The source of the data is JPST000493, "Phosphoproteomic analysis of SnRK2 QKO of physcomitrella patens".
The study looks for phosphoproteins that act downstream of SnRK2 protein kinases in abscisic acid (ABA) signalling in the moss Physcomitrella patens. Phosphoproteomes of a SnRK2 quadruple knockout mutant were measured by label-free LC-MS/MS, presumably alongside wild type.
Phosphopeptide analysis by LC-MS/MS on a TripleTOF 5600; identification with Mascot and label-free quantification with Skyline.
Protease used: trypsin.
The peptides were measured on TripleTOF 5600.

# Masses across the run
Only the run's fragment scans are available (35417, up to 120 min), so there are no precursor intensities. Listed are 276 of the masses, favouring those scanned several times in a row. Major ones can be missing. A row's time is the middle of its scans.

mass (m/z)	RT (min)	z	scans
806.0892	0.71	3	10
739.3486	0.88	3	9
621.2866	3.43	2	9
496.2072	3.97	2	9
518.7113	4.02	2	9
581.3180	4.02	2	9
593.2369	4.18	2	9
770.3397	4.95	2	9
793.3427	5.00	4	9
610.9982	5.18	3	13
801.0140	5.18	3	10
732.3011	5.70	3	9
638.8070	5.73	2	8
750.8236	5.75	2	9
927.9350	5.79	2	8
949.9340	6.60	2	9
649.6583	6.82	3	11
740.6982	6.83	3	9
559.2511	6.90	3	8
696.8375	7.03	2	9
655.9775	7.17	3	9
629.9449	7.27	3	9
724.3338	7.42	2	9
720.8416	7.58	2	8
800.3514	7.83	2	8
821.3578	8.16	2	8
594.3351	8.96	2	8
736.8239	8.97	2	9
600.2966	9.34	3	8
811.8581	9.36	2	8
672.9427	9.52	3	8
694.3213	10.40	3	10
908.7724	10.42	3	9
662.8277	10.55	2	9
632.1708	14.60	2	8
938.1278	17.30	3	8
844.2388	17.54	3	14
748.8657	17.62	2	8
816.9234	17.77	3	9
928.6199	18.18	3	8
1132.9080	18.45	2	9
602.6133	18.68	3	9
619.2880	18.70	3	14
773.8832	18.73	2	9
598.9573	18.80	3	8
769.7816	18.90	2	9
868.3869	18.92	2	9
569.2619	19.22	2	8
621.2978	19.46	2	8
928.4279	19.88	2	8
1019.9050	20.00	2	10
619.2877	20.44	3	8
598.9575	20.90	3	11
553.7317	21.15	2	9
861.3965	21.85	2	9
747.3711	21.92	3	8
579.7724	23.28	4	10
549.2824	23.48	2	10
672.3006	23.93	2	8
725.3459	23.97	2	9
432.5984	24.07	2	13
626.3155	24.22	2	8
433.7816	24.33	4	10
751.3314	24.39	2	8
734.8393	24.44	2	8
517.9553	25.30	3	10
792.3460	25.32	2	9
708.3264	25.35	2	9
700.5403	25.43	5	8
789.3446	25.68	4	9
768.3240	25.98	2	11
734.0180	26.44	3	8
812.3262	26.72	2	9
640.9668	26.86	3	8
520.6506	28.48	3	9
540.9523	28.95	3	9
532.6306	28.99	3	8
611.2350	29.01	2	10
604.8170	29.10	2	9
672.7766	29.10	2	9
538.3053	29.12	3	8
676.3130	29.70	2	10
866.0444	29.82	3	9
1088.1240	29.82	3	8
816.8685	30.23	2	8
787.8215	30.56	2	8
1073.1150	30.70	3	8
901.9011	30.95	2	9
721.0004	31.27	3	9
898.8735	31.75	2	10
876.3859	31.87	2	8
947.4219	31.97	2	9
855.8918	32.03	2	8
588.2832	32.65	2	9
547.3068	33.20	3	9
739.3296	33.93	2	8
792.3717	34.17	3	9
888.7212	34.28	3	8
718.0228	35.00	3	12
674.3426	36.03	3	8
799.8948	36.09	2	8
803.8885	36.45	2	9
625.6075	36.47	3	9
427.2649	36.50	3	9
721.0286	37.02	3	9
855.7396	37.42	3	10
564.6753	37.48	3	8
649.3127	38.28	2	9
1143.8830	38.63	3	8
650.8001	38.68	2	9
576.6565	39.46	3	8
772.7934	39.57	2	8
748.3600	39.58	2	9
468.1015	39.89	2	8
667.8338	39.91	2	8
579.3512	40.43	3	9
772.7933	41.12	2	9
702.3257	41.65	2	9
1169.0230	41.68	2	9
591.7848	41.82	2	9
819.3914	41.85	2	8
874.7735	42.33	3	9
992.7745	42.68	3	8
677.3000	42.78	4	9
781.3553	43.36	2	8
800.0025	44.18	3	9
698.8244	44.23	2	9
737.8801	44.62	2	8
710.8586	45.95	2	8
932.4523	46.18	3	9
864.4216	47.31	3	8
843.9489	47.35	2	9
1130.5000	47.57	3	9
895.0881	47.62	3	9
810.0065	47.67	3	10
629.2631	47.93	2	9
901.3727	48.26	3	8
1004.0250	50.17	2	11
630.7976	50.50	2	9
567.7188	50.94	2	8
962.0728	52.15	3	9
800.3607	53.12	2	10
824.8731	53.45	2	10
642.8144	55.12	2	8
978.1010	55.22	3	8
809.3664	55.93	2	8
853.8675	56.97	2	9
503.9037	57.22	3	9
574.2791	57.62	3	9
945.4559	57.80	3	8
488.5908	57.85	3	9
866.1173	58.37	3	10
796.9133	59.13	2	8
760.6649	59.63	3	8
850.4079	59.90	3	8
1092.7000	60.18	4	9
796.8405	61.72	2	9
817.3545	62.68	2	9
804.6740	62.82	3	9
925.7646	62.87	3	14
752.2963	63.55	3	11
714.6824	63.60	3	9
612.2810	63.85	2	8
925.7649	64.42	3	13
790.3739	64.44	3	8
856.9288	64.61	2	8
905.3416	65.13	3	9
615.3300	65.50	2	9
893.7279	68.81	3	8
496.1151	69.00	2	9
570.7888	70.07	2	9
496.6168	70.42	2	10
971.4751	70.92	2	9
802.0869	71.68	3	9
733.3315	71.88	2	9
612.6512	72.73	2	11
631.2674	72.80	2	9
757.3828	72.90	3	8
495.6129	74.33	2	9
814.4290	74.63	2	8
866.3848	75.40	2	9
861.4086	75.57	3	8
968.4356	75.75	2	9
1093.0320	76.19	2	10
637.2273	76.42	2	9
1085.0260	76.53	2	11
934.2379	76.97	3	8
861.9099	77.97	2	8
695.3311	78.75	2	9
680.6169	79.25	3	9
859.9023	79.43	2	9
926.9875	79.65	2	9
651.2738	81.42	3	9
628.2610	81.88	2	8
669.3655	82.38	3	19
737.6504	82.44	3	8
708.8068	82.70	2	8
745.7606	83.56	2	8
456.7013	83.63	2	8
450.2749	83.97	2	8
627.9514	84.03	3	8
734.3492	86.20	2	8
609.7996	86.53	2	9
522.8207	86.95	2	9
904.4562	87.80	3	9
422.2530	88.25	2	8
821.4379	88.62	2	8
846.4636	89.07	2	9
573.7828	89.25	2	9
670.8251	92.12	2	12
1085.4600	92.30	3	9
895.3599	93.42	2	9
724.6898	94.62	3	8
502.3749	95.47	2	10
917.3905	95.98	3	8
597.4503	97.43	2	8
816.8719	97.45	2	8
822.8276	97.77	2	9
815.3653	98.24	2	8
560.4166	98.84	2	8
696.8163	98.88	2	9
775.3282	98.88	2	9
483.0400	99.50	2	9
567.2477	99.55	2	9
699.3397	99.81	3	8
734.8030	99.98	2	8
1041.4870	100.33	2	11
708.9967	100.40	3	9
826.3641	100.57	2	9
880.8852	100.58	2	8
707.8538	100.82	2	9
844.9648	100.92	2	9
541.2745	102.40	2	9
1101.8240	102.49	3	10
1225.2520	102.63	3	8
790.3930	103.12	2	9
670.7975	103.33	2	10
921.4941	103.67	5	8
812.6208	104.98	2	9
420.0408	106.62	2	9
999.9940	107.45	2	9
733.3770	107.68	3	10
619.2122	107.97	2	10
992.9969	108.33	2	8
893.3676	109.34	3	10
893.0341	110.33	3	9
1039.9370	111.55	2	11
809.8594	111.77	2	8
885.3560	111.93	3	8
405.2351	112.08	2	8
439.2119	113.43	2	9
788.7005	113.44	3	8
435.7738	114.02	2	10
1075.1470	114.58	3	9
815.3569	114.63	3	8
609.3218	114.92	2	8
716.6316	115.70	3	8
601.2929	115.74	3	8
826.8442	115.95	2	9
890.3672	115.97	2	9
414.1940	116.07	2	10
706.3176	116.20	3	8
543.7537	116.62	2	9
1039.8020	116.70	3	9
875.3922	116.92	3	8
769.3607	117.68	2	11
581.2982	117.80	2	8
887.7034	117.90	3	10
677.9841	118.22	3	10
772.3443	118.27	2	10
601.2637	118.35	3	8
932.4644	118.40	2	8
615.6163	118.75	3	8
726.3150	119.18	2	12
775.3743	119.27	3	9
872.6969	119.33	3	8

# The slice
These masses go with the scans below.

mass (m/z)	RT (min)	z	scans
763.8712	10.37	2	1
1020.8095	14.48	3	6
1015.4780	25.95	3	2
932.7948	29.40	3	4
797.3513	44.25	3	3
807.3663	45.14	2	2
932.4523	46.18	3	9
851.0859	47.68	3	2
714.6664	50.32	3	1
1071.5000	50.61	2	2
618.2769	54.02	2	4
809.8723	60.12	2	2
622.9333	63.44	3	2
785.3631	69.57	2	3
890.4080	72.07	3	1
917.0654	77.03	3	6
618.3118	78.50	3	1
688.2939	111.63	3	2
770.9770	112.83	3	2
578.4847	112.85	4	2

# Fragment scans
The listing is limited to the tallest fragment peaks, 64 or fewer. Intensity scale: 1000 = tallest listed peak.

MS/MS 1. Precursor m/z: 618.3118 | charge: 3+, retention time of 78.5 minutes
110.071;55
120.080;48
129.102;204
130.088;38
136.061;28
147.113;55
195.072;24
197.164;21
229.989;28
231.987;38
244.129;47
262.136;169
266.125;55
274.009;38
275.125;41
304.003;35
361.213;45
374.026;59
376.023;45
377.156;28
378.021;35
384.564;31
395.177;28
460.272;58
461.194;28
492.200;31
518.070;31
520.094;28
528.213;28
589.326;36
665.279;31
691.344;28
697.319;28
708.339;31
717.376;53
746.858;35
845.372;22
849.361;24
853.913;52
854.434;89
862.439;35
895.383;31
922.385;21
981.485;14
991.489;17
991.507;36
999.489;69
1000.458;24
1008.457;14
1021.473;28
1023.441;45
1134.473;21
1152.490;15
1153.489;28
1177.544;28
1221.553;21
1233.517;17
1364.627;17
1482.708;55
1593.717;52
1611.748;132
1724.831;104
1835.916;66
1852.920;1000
Top candidate: KIETGFGEHHQEVVDK (firm, 99%)
Fragment annotation: 110.071 is H immonium; 120.080 is F immonium; 129.102 is y1-H2O; 130.088 is y1-NH3; 147.113 is y1; 244.129 is y2-H2O; 262.136 is y2; 361.213 is y3; 460.272 is y4; 589.326 is y5; 697.319 is b12^2; 717.376 is y6; 746.858 is b13^2; 853.913 is b15^2; 854.434 is y7; 862.439 is b8; 981.485 is b9-H2O; 991.489 is y8; 999.489 is b9; 1177.544 is y10; 1364.627 is y12-NH3; 1482.708 is y13; 1593.717 is y14-H2O; 1611.748 is y14; 1724.831 is y15; 1852.920 is precursor

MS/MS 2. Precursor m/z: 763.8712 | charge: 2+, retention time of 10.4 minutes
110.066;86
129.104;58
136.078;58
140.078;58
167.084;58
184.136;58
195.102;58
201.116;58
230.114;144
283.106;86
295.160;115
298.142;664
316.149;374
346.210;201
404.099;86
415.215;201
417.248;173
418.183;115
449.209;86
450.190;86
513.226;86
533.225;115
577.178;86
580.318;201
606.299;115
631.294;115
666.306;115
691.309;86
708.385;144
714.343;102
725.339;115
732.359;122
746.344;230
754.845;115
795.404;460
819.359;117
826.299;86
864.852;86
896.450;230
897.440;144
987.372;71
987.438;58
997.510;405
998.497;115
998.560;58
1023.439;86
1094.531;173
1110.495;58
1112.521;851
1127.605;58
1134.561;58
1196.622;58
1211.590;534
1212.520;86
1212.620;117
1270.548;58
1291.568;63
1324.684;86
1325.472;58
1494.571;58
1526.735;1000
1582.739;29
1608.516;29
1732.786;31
Top candidate: DSIVDTTSQYAGAAK (firm, 99%)
Fragment annotation: 129.104 is y1-H2O; 136.078 is Y immonium; 298.142 is b3-H2O; 316.149 is b3; 346.210 is y4; 415.215 is b4; 417.248 is y5; 580.318 is y6; 606.299 is y12^2; 631.294 is b6; 714.343 is b7-H2O; 795.404 is y8; 819.359 is b8; 896.450 is y9; 997.510 is y10; 1094.531 is y11-H2O; 1110.495 is b10; 1112.521 is y11; 1211.590 is y12; 1291.568 is b13-H2O; 1324.684 is y13; 1526.735 is precursor

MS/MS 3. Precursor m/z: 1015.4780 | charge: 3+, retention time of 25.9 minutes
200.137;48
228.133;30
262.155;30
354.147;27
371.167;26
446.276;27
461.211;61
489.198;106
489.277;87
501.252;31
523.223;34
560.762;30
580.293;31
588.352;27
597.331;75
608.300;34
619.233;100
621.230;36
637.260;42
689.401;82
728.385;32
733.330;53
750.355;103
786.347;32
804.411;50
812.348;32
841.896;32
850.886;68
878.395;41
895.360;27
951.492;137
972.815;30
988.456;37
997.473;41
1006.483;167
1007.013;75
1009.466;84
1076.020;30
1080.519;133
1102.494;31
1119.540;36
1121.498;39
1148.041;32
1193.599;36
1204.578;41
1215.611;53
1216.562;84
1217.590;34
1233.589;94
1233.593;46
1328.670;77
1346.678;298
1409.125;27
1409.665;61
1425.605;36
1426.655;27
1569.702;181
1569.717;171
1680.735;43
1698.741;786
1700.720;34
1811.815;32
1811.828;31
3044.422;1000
Top candidate: QVDYMIQQNLIPC[Glutathione]IEFDTVGAVSR (good, 90%)
Fragment annotation: 200.137 is a2; 228.133 is b2; 262.155 is y2; 371.167 is internal QQN; 489.198 is b4-NH3; 489.277 is y5; 501.252 is internal MIQQ; 523.223 is internal DYMI; 588.352 is y6; 637.260 is b5; 689.401 is y7; 733.330 is b6-NH3; 750.355 is b6; 804.411 is y8; 878.395 is b7; 951.492 is y9; 988.456 is b8-H2O; 1006.483 is b8; 1009.466 is precursor-H2O^3; 1080.519 is y10; 1102.494 is b9-H2O; 1148.041 is y18^2; 1193.599 is y11; 1204.578 is y19^2; 1216.562 is b10-NH3; 1233.593 is b10; 1328.670 is b11-H2O; 1346.678 is b11; 1409.125 is y22^2; 1680.735 is y13-H2O; 1698.741 is y13; 1811.828 is y14; 3044.422 is precursor

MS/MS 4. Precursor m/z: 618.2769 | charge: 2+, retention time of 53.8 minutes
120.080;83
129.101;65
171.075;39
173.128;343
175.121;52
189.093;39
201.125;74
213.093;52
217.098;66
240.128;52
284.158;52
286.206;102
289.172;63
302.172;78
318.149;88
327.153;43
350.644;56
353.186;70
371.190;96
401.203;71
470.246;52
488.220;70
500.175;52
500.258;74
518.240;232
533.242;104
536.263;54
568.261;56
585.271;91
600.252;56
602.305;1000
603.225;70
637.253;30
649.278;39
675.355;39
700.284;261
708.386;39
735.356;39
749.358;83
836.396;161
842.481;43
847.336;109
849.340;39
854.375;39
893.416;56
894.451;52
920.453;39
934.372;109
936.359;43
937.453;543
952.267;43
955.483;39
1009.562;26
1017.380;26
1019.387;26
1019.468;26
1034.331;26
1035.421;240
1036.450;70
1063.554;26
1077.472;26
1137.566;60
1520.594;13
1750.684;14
Top candidate: SITSFPS[Phospho]FNR (firm, 99%)
Fragment annotation: 120.080 is F immonium; 173.128 is a2; 175.121 is y1; 201.125 is b2; 284.158 is b3-H2O; 302.172 is b3; 350.644 is y5^2; 371.190 is b4-H2O; 536.263 is b5; 602.305 is y5-H3PO4; 603.225 is y4; 700.284 is y5; 749.358 is y6-H3PO4; 836.396 is y7-H3PO4; 847.336 is y6; 934.372 is y7; 937.453 is y8-H3PO4; 1035.421 is y8

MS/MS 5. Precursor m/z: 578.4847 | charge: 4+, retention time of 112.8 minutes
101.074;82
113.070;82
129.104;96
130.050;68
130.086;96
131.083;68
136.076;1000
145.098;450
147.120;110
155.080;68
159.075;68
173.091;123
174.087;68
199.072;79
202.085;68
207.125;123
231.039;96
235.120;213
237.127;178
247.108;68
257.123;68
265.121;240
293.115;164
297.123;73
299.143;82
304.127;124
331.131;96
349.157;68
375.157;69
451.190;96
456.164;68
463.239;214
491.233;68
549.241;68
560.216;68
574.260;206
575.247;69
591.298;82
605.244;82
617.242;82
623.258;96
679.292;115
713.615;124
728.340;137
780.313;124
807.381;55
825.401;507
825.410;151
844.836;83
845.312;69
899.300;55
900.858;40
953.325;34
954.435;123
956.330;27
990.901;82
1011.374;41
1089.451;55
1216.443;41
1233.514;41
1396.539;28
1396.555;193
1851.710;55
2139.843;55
Top candidate: TAGTYEYYC[Glutathione]EPHQGAGMK (tentative, 40%)
Fragment annotation: 130.086 is y1-NH3; 136.076 is Y immonium; 145.098 is a2; 155.080 is b2-H2O; 159.075 is internal GT; 173.091 is b2; 207.125 is internal PH-CO; 235.120 is internal PH; 257.123 is internal QGA; 293.115 is internal YE; 463.239 is y5; 491.233 is internal PHQGA; 574.260 is y6-NH3; 591.298 is y6; 623.258 is b6; 713.615 is y16^3; 728.340 is y7; 825.401 is y8; 844.836 is y12^2; 954.435 is y9; 990.901 is y14^2

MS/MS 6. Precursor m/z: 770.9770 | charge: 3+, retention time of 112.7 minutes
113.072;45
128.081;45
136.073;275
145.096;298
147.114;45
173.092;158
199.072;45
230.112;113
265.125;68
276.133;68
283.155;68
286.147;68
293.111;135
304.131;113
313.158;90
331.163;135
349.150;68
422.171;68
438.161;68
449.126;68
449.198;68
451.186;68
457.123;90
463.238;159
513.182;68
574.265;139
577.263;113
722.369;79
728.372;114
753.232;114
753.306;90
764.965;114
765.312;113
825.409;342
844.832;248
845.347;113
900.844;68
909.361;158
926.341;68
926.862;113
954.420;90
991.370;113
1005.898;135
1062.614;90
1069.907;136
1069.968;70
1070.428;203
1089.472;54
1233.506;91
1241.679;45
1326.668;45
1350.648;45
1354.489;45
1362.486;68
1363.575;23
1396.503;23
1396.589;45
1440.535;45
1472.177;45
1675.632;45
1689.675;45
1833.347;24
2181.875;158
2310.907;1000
Top candidate: TAGTYEYYC[Glutathione]EPHQGAGMK (speculative, 35%)
Fragment annotation: 136.073 is Y immonium; 145.096 is a2; 147.114 is y1; 173.092 is b2; 230.112 is b3; 331.163 is b4; 451.186 is internal GTYE; 463.238 is y5; 574.265 is y6-NH3; 764.965 is precursor-H2O^3; 765.312 is precursor-NH3^3; 825.409 is y8; 844.832 is y12^2; 900.844 is y13-NH3^2; 909.361 is y13^2; 1069.907 is y16^2; 2310.907 is precursor

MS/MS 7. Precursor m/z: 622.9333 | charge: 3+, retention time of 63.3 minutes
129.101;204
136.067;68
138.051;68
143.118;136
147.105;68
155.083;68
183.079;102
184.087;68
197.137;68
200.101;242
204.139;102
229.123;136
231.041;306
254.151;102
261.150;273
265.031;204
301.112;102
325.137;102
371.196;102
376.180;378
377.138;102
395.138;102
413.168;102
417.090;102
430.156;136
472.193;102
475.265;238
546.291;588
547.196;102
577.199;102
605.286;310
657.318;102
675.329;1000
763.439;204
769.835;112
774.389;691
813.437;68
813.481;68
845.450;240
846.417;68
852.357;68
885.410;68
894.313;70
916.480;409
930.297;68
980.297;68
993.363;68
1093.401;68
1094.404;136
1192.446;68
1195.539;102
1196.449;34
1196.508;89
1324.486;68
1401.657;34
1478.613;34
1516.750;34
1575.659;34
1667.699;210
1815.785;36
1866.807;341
Top candidate: AQDDIC[Glutathione]AAVEAVDGGK (good, 90%)
Fragment annotation: 129.101 is y1-H2O; 183.079 is b2-NH3; 200.101 is b2; 229.123 is y5-H2O^2; 376.180 is y4; 430.156 is b4; 546.291 is y6; 657.318 is y7-H2O; 675.329 is y7; 774.389 is y8; 845.450 is y9; 916.480 is y10; 1093.401 is b8; 1192.446 is b9; 1667.699 is y14

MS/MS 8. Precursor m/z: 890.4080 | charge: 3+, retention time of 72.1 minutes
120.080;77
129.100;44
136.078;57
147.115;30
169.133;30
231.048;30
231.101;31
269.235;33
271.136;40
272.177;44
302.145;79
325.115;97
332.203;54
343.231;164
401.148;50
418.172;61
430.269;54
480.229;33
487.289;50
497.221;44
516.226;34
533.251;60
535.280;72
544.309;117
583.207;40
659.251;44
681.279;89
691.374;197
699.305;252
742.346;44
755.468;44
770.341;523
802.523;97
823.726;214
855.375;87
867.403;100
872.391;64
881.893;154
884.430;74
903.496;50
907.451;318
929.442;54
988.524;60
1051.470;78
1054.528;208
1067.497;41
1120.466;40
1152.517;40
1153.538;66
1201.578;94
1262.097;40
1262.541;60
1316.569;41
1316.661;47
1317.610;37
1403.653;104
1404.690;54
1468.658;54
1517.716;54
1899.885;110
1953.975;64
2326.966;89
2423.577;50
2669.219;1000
Top candidate: NSSSSHVAPPSTNSDFFSEFGGSPVK (firm, 99%)
Fragment annotation: 120.080 is F immonium; 147.115 is y1; 343.231 is y3; 430.269 is y4; 487.289 is y5; 544.309 is y6; 583.207 is b6-NH3; 691.374 is y7; 699.305 is b7; 742.346 is a8; 770.341 is b8; 867.403 is b9; 881.893 is b17^2; 907.451 is y9; 1051.470 is b11; 1054.528 is y10; 1120.466 is b22^2; 1152.517 is b12; 1201.578 is y11; 1403.653 is y13; 1468.658 is b15; 1517.716 is y14; 1899.885 is y18; 2326.966 is b23; 2669.219 is precursor

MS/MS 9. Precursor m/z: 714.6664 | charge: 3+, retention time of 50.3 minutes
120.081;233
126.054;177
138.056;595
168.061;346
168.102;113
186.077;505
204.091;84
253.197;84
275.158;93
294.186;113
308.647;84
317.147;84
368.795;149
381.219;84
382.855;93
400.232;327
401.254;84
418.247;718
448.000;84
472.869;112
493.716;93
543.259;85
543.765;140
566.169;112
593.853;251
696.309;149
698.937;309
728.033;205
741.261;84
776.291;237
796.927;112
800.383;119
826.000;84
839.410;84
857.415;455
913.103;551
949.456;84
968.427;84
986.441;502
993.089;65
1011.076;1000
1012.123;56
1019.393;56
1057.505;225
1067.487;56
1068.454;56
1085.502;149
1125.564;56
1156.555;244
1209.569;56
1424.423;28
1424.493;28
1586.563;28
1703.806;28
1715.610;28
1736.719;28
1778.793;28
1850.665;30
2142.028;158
Top candidate: GSGTANQC[Carbamidomethyl]PIVAEGSGQFSFK (good, 90%)
Fragment annotation: 120.081 is F immonium; 294.186 is y2; 317.147 is internal SGTA; 381.219 is y3; 776.291 is b8; 800.383 is y7; 839.410 is y8-H2O; 857.415 is y8; 968.427 is b10-H2O; 986.441 is b10; 1057.505 is y10; 1067.487 is b11-H2O; 1085.502 is b11; 1156.555 is b12

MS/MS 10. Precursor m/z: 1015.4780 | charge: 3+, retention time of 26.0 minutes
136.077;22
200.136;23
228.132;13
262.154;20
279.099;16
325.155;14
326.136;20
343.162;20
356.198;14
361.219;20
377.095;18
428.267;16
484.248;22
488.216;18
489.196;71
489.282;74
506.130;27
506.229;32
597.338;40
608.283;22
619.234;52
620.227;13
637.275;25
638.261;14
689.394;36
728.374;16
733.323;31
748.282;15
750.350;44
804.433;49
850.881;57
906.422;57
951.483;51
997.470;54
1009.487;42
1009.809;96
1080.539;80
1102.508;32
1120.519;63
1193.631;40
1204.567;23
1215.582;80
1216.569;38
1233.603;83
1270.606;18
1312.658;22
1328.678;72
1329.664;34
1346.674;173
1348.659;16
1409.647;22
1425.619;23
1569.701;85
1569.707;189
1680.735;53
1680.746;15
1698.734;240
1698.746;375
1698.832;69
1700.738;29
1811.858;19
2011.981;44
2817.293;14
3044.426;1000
Same precursor as scan 3 and at about the same time. Shared peaks include that scan's y2, y5, y7, y9, y10, y13, y14 and y19^2.
Top candidate: QVDYMIQQNLIPC[Glutathione]IEFDTVGAVSR (good, 90%)
Fragment annotation: 136.077 is Y immonium; 200.136 is a2; 228.132 is b2; 262.154 is y2; 279.099 is internal DY; 325.155 is b3-H2O; 326.136 is b3-NH3; 343.162 is b3; 361.219 is y3; 488.216 is b4-H2O; 489.196 is b4-NH3; 489.282 is y5; 506.229 is b4; 620.227 is b5-NH3; 637.275 is b5; 689.394 is y7; 733.323 is b6-NH3; 750.350 is b6; 804.433 is y8; 906.422 is y14^2; 951.483 is y9; 1009.487 is precursor-H2O^3; 1009.809 is precursor-NH3^3; 1080.539 is y10; 1102.508 is b9-H2O; 1120.519 is b9; 1193.631 is y11; 1204.567 is y19^2; 1215.582 is b10-H2O; 1216.569 is b10-NH3; 1233.603 is b10; 1328.678 is b11-H2O; 1329.664 is b11-NH3; 1346.674 is b11; 1680.735 is y13-H2O; 1698.746 is y13; 1811.858 is y14; 2817.293 is y22; 3044.426 is precursor

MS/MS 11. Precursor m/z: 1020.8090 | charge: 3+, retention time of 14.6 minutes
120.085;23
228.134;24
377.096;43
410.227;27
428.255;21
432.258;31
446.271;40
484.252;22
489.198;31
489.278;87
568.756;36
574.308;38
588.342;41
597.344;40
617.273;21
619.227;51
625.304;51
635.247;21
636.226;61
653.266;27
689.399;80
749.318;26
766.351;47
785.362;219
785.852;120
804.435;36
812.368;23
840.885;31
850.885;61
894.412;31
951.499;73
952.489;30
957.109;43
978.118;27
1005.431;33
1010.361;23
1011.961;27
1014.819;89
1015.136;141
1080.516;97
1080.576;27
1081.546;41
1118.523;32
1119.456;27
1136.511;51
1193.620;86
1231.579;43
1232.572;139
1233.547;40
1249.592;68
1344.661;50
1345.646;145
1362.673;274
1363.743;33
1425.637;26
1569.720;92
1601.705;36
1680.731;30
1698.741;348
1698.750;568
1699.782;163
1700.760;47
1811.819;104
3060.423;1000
Relative to scan 3, this peptide measures about 15.99 Da heavier. Shared peaks include that scan's y5, y6, y7, y9, y10, y11, y13 and y14. Shifted by that mass: scan 3's b5 to 653.266, b6 to 766.351, b10 to 1249.592, b11 to 1362.673.
Top candidate: QVDYM[Oxidation]IQQNLIPC[Glutathione]IEFDTVGAVSR (good, 90%)
Fragment annotation: 228.134 is b2; 432.258 is y4; 484.252 is internal IQQN; 489.198 is b4-NH3; 489.278 is y5; 588.342 is y6; 619.227 is internal IPC[Glutathione]; 635.247 is b5-H2O; 636.226 is b5-NH3; 653.266 is b5; 689.399 is y7; 749.318 is b6-NH3; 766.351 is b6; 804.435 is y8; 840.885 is y13-H2O^2; 894.412 is b7; 951.499 is y9; 1005.431 is b8-NH3; 1010.361 is internal PC[Glutathione]IEFD; 1014.819 is precursor-H2O^3; 1015.136 is precursor-NH3^3; 1080.516 is y10; 1119.456 is b9-NH3; 1136.511 is b9; 1193.620 is y11; 1231.579 is b10-H2O; 1232.572 is b10-NH3; 1249.592 is b10; 1344.661 is b11-H2O; 1345.646 is b11-NH3; 1362.673 is b11; 1601.705 is y12; 1680.731 is y13-H2O; 1698.750 is y13; 1811.819 is y14; 3060.423 is precursor

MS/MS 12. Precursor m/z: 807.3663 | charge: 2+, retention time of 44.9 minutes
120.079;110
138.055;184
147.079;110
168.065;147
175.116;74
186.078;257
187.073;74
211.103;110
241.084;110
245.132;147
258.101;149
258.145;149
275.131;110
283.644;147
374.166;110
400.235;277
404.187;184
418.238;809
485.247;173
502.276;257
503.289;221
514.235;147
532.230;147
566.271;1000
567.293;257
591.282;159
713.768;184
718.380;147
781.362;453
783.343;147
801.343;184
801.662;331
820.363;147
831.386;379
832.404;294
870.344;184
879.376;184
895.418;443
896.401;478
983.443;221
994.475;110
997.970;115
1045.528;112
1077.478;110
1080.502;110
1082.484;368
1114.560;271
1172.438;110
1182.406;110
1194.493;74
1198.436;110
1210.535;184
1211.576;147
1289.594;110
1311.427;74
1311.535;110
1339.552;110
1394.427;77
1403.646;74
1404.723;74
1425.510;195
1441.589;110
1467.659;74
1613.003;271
Top candidate: LMEYGEM[Oxidation]LVQEQQ (fair, 65%)
Fragment annotation: 147.079 is y1; 245.132 is b2; 275.131 is y2; 374.166 is b3; 514.235 is y4-H2O; 532.230 is y4; 870.344 is b7; 1077.478 is y9; 1082.484 is b9; 1210.535 is b10; 1403.646 is b12-CH4SO; 1467.659 is b12

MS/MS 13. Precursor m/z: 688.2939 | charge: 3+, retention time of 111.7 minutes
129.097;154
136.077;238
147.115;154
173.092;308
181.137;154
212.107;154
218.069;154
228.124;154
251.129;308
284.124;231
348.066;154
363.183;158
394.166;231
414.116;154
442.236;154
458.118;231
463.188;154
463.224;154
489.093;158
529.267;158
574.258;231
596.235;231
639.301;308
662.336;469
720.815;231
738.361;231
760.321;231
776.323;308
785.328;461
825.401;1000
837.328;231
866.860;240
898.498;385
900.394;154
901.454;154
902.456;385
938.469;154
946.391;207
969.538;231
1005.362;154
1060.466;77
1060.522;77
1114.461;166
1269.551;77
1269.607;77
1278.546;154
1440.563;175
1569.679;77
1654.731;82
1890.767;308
Top candidate: TAGTYEYYC[Carbamidomethyl]EPHQGAGMK (good, 90%)
Fragment annotation: 136.077 is Y immonium; 147.115 is y1; 173.092 is b2; 574.258 is y6-NH3; 720.815 is y12^2; 776.323 is y13-H2O^2; 785.328 is y13^2; 825.401 is y8; 866.860 is y14^2; 1114.461 is y10; 1890.767 is y16

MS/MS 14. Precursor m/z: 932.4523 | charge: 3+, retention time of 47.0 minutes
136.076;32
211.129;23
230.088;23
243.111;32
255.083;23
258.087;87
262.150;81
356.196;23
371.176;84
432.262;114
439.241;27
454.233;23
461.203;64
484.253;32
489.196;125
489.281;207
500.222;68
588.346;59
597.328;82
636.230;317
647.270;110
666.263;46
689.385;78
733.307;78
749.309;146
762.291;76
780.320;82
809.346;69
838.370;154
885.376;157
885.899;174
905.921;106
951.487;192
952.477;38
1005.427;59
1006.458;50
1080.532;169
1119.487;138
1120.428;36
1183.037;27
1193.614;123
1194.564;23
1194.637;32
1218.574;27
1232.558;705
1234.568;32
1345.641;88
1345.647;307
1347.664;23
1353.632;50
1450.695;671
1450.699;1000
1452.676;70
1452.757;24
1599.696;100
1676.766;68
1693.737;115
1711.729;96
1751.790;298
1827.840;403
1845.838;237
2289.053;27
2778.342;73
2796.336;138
Relative to scan 11, the neutral mass is about 265.07 Da lighter. Shared peaks include scan 11's y4, y5, y6, y7, y9, y10 and y11.
Top candidate: [Gln->pyro-Glu]-QVDYM[Oxidation]IQQNLIPC[Carbamidomethyl]IEFDTVGAVSR (firm, 99%)
Fragment annotation: 136.076 is Y immonium; 243.111 is internal QN; 262.150 is y2; 371.176 is internal IPC[Carbamidomethyl]; 432.262 is y4; 461.203 is a4; 484.253 is internal IQQN; 489.196 is b4; 489.281 is y5; 588.346 is y6; 636.230 is b5; 689.385 is y7; 749.309 is b6; 951.487 is y9; 1005.427 is b8; 1080.532 is y10; 1119.487 is b9; 1193.614 is y11; 1232.558 is b10; 1345.647 is b11; 1353.632 is y12; 1450.699 is y13; 1827.840 is b15-NH3; 2289.053 is b19-H2O

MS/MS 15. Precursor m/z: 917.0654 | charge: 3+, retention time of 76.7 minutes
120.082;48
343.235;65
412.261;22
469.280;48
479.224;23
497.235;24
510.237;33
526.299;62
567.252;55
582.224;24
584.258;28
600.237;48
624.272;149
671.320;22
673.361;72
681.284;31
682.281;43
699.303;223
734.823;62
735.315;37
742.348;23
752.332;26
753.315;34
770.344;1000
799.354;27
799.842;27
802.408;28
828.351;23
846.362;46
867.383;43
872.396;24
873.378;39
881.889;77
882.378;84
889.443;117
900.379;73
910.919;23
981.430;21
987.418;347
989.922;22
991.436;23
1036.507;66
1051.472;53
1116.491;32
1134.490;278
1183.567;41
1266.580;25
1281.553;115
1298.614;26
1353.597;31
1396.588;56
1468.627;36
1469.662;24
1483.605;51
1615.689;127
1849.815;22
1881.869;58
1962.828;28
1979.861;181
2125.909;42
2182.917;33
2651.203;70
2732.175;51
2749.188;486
Against scan 8, this peptide measures about 79.97 Da heavier. The peaks in common include scan 8's b7, b8, b9, b11, b15, b17^2 and y3. Shifted by that mass: that scan's y4 to 510.237, y5 to 567.252, y6 to 624.272, y9 to 987.418, y10 to 1134.490.
Top candidate: NSSSSHVAPPSTNSDFFSEFGGS[Phospho]PVK (firm, 99%)
Fragment annotation: 120.082 is F immonium; 343.235 is y3; 412.261 is y4-H3PO4; 469.280 is y5-H3PO4; 497.235 is internal PPSTN; 510.237 is y4; 526.299 is y6-H3PO4; 567.252 is y5; 582.224 is b6-H2O; 600.237 is b6; 624.272 is y6; 673.361 is y7-H3PO4; 681.284 is b7-H2O; 682.281 is b7-NH3; 699.303 is b7; 734.823 is b15^2; 742.348 is a8; 752.332 is b8-H2O; 753.315 is b8-NH3; 770.344 is b8; 799.354 is b16-H2O^2; 799.842 is b16-NH3^2; 802.408 is y8-H3PO4; 867.383 is b9; 873.378 is b17-NH3^2; 881.889 is b17^2; 882.378 is y8-H2O; 889.443 is y9-H3PO4; 900.379 is y8; 981.430 is b19-NH3^2; 987.418 is y9; 989.922 is b19^2; 1036.507 is y10-H3PO4; 1051.472 is b11; 1116.491 is y10-H2O; 1134.490 is y10; 1183.567 is y11-H3PO4; 1266.580 is b13; 1281.553 is y11; 1298.614 is y12-H3PO4; 1353.597 is b14; 1396.588 is y12; 1468.627 is b15; 1483.605 is y13; 1615.689 is b16; 1849.815 is b18; 1881.869 is y18-H3PO4; 1962.828 is y18-NH3; 1979.861 is y18; 2125.909 is b20; 2182.917 is b21; 2749.188 is precursor

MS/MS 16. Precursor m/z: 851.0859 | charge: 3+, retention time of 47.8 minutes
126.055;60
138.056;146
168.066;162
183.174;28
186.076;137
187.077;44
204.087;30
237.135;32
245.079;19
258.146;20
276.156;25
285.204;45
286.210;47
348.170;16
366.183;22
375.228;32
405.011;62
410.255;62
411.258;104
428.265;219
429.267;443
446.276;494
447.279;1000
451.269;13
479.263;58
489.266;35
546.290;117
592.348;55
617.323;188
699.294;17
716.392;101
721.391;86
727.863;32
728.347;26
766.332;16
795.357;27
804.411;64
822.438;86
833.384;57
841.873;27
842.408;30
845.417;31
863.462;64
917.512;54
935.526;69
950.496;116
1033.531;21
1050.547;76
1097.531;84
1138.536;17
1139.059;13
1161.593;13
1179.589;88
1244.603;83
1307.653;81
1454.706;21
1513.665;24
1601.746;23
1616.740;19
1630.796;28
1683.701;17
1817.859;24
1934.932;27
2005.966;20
Top candidate: HVEIIETIDEQFM[Oxidation]SFVAGNVEK (firm, 99%)
Fragment annotation: 237.135 is b2; 258.146 is y2-H2O; 276.156 is y2; 348.170 is b3-H2O; 366.183 is b3; 375.228 is y3; 451.269 is a4; 479.263 is b4; 489.266 is y4; 546.290 is y5; 592.348 is b5; 617.323 is y6; 716.392 is y7; 721.391 is b6; 727.863 is b12^2; 822.438 is b7; 845.417 is precursor-NH3^3; 863.462 is y8; 917.512 is b8-H2O; 935.526 is b8; 950.496 is y9; 1033.531 is y10-CH4SO; 1050.547 is b9; 1097.531 is y10; 1138.536 is b20^2; 1161.593 is b10-H2O; 1179.589 is b10; 1244.603 is y11; 1307.653 is b11; 1454.706 is b12; 1601.746 is b13; 1616.740 is y14; 1817.859 is b15-H2O; 1934.932 is b16; 2005.966 is b17

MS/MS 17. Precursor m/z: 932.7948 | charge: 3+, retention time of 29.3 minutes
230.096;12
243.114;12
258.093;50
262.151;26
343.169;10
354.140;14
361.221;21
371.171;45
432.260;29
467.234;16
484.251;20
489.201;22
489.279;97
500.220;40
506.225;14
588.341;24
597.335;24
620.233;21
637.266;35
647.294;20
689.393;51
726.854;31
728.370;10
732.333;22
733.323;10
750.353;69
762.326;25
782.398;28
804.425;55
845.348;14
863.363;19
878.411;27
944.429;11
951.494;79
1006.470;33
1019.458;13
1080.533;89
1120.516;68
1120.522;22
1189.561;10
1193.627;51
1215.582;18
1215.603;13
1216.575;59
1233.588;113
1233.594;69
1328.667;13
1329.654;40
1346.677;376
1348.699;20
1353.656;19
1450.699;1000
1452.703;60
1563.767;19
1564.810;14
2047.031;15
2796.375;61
Against scan 3, the neutral mass is about 248.05 Da lighter. The peaks in common include scan 3's b11, y2, y5, y6, y7, y8, y9 and y10. Shifted by that mass: scan 3's y13 to 1450.699, y14 to 1563.767.
Top candidate: QVDYMIQQNLIPC[Carbamidomethyl]IEFDTVGAVSR (firm, 99%)
Fragment annotation: 230.096 is internal PC[Carbamidomethyl]-CO; 258.093 is internal PC[Carbamidomethyl]; 262.151 is y2; 361.221 is y3; 371.171 is internal QQN; 432.260 is y4; 484.251 is internal IQQN; 489.201 is b4-NH3; 489.279 is y5; 500.220 is internal PC[Carbamidomethyl]IE; 506.225 is b4; 588.341 is y6; 620.233 is b5-NH3; 637.266 is b5; 689.393 is y7; 732.333 is b6-H2O; 733.323 is b6-NH3; 750.353 is b6; 782.398 is y14^2; 804.425 is y8; 878.411 is b7; 951.494 is y9; 1006.470 is b8; 1080.533 is y10; 1120.516 is b9; 1193.627 is y11; 1215.582 is b10-H2O; 1216.575 is b10-NH3; 1233.594 is b10; 1328.667 is b11-H2O; 1329.654 is b11-NH3; 1346.677 is b11; 1353.656 is y12; 1450.699 is y13; 1563.767 is y14; 2047.031 is y18; 2796.375 is precursor

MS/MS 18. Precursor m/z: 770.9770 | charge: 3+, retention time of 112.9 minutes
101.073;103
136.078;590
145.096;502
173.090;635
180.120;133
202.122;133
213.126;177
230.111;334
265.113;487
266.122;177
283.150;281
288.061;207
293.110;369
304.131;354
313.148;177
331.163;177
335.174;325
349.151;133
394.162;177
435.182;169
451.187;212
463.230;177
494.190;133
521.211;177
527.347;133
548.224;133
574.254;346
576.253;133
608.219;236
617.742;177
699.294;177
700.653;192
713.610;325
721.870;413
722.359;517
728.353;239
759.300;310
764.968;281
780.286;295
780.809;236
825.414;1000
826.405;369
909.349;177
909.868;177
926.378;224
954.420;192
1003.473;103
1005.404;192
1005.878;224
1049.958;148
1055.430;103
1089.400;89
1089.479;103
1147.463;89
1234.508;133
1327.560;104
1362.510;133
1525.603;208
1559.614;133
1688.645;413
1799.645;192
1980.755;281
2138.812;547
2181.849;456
Compared with scan 13, the neutral mass is about 248.05 Da heavier. Shared peaks include scan 13's b2 and y8. Shifted by that mass, divided by the ion's charge: that scan's y10 to 1362.510, y13^2 to 909.349, y16 to 2138.812.
Top candidate: TAGTYEYYC[Glutathione]EPHQGAGMK (good, 85%)
Fragment annotation: 136.078 is Y immonium; 145.096 is a2; 173.090 is b2; 202.122 is a3; 230.111 is b3; 313.148 is b4-H2O; 331.163 is b4; 335.174 is y3; 394.162 is internal TYE; 463.230 is y5; 713.610 is y16^3; 728.353 is y7; 764.968 is precursor-H2O^3; 825.414 is y8; 909.349 is y13^2; 1362.510 is y10; 1525.603 is y11; 1688.645 is y12; 1980.755 is y14; 2138.812 is y16

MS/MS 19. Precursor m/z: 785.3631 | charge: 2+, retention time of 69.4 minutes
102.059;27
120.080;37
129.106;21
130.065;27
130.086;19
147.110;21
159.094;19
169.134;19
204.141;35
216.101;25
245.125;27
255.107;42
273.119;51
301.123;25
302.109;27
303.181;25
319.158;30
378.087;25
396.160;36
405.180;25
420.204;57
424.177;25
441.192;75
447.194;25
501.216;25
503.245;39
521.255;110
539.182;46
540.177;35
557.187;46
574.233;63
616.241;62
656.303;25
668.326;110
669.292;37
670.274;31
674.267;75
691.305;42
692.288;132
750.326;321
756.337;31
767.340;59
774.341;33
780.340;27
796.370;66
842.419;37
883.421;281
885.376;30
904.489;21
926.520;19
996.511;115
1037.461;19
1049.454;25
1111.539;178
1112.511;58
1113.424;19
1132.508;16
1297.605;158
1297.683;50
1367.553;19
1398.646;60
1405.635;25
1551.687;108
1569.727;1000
Top candidate: NGTWDLSQFTTDGK (firm, 99%)
Fragment annotation: 120.080 is F immonium; 130.086 is y1-NH3; 147.110 is y1; 159.094 is W immonium; 245.125 is a3; 255.107 is b3-H2O; 273.119 is b3; 319.158 is y3; 420.204 is y4; 441.192 is b4-H2O; 503.245 is y5-H2O; 521.255 is y5; 574.233 is b5; 668.326 is y6; 669.292 is b6-H2O; 670.274 is b6-NH3; 691.305 is y12-NH3^2; 756.337 is b7-H2O; 774.341 is b7; 796.370 is y7; 883.421 is y8; 885.376 is b8-NH3; 996.511 is y9; 1049.454 is b9; 1111.539 is y10; 1132.508 is b10-H2O; 1297.605 is y11; 1398.646 is y12

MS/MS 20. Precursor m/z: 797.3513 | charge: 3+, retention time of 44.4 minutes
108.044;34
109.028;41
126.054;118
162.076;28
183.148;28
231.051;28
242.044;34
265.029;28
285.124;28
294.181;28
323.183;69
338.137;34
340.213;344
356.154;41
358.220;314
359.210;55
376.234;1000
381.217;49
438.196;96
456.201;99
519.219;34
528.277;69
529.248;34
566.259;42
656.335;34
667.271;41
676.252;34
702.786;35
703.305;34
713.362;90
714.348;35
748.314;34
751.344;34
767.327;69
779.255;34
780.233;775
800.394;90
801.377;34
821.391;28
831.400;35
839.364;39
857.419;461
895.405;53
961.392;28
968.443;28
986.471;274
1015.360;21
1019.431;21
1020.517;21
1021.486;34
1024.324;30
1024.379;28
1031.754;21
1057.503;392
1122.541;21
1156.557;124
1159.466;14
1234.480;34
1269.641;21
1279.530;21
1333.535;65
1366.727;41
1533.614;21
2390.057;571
Compared with scan 9, the neutral mass is about 248.05 Da heavier. Shared peaks include that scan's y2, y3, y7, y8 and y10. Moved by the same mass: scan 9's b10 to 1234.480, b11 to 1333.535.
Top candidate: GSGTANQC[Glutathione]PIVAEGSGQFSFK (good, 85%)
Fragment annotation: 285.124 is b4-H2O; 294.181 is y2; 356.154 is b5-H2O; 381.217 is y3; 528.277 is y4; 529.248 is y10^2; 656.335 is y5; 713.362 is y6; 800.394 is y7; 857.419 is y8; 968.443 is y9-H2O; 986.471 is y9; 1057.503 is y10; 1156.557 is y11; 1234.480 is b10; 1269.641 is y12; 1333.535 is b11; 1366.727 is y13; 1533.614 is b13

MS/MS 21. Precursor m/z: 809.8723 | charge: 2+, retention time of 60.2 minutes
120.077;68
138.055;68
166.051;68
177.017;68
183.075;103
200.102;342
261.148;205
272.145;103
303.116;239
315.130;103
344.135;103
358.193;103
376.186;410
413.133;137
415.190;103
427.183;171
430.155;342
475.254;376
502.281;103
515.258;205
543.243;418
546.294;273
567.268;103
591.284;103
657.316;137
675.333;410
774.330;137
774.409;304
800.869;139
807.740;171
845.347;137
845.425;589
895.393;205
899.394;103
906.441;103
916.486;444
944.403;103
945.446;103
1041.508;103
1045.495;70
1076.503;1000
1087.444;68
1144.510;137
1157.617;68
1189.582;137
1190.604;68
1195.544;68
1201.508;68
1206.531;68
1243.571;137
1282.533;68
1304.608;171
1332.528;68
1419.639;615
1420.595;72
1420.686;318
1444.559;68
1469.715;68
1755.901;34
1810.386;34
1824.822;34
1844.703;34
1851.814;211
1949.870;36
Relative to scan 7, this peptide measures about 248.05 Da lighter. Shared peaks include that scan's b2, b4, y4, y6, y7 and y10. Moved by the same mass: scan 7's b8 to 845.347, b9 to 944.403, y14 to 1419.639.
Top candidate: AQDDIC[Carbamidomethyl]AAVEAVDGGK (firm, 99%)
Fragment annotation: 183.075 is b2-NH3; 200.102 is b2; 315.130 is b3; 376.186 is y4; 413.133 is b4-NH3; 430.155 is b4; 475.254 is y5; 543.243 is b5; 546.294 is y6; 657.316 is y7-H2O; 675.333 is y7; 774.409 is y8; 800.869 is precursor-H2O^2; 845.347 is b8; 845.425 is y9; 916.486 is y10; 944.403 is b9; 1076.503 is y11; 1144.510 is b11; 1189.582 is y12; 1243.571 is b12; 1304.608 is y13; 1419.639 is y14

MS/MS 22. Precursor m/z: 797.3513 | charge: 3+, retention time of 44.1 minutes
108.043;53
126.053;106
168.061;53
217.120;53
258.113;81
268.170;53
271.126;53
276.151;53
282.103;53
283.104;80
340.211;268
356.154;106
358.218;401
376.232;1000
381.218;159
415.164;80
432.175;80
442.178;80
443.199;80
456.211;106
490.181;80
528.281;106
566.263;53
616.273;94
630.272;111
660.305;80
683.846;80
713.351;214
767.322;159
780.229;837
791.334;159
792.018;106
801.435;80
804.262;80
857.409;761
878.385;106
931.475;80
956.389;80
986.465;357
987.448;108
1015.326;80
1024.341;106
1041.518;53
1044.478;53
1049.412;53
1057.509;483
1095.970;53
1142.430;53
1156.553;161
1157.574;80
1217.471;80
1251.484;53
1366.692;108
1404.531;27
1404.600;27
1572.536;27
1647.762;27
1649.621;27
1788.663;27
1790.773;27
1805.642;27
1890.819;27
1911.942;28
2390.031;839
Same precursor as scan 20 and at about the same time. The peaks in common include that scan's y3, y4, y6, y8, y9, y10 and y11.
Top candidate: GSGTANQC[Glutathione]PIVAEGSGQFSFK (good, 90%)
Fragment annotation: 356.154 is b5-H2O; 381.218 is y3; 528.281 is y4; 616.273 is b7; 683.846 is y13^2; 713.351 is y6; 791.334 is precursor-H2O^3; 857.409 is y8; 986.465 is y9; 1024.341 is b8; 1044.478 is y17^2; 1057.509 is y10; 1156.553 is y11; 1217.471 is b10-NH3; 1366.692 is y13; 1404.600 is b12; 2390.031 is precursor

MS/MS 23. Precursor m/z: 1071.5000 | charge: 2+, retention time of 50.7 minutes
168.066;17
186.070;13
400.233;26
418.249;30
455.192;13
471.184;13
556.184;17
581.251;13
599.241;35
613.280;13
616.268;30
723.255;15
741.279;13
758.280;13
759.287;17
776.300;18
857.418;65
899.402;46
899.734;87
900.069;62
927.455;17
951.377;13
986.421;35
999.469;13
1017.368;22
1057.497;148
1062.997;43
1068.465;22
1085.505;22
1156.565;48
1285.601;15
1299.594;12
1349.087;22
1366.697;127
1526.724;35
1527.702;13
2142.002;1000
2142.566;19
Same neutral mass as scan 9, in a different charge state and at about the same time. Shared peaks include that scan's b8, b10, b11, y8 and y10.
Top candidate: GSGTANQC[Carbamidomethyl]PIVAEGSGQFSFK (good, 90%)
Fragment annotation: 471.184 is b6-NH3; 599.241 is b7-NH3; 616.268 is b7; 758.280 is b8-H2O; 776.300 is b8; 857.418 is y8; 986.421 is b10; 999.469 is y19^2; 1057.497 is y10; 1062.997 is precursor-NH3^2; 1068.465 is b11-NH3; 1085.505 is b11; 1156.565 is y11; 1285.601 is b13; 1366.697 is y13; 1526.724 is y14; 2142.002 is precursor

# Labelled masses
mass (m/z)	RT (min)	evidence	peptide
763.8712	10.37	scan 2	DSIVDTTSQYAGAAK
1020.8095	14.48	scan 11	QVDYM[Oxidation]IQQNLIPC[Glutathione]IEFDTVGAVSR
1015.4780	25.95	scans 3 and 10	QVDYMIQQNLIPC[Glutathione]IEFDTVGAVSR
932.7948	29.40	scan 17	QVDYMIQQNLIPC[Carbamidomethyl]IEFDTVGAVSR
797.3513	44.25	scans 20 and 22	GSGTANQC[Glutathione]PIVAEGSGQFSFK
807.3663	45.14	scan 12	LMEYGEM[Oxidation]LVQEQQ (uncertain)
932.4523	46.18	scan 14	[Gln->pyro-Glu]-QVDYM[Oxidation]IQQNLIPC[Carbamidomethyl]IEFDTVGAVSR
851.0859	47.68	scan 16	HVEIIETIDEQFM[Oxidation]SFVAGNVEK
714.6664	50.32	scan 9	GSGTANQC[Carbamidomethyl]PIVAEGSGQFSFK
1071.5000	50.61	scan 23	GSGTANQC[Carbamidomethyl]PIVAEGSGQFSFK
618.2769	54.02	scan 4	SITSFPS[Phospho]FNR
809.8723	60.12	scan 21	AQDDIC[Carbamidomethyl]AAVEAVDGGK
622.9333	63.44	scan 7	AQDDIC[Glutathione]AAVEAVDGGK
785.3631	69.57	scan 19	NGTWDLSQFTTDGK
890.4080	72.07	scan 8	NSSSSHVAPPSTNSDFFSEFGGSPVK
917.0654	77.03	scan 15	NSSSSHVAPPSTNSDFFSEFGGS[Phospho]PVK
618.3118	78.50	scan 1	KIETGFGEHHQEVVDK
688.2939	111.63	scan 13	TAGTYEYYC[Carbamidomethyl]EPHQGAGMK
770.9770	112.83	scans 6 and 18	TAGTYEYYC[Glutathione]EPHQGAGMK
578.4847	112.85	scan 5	TAGTYEYYC[Glutathione]EPHQGAGMK (only a guess)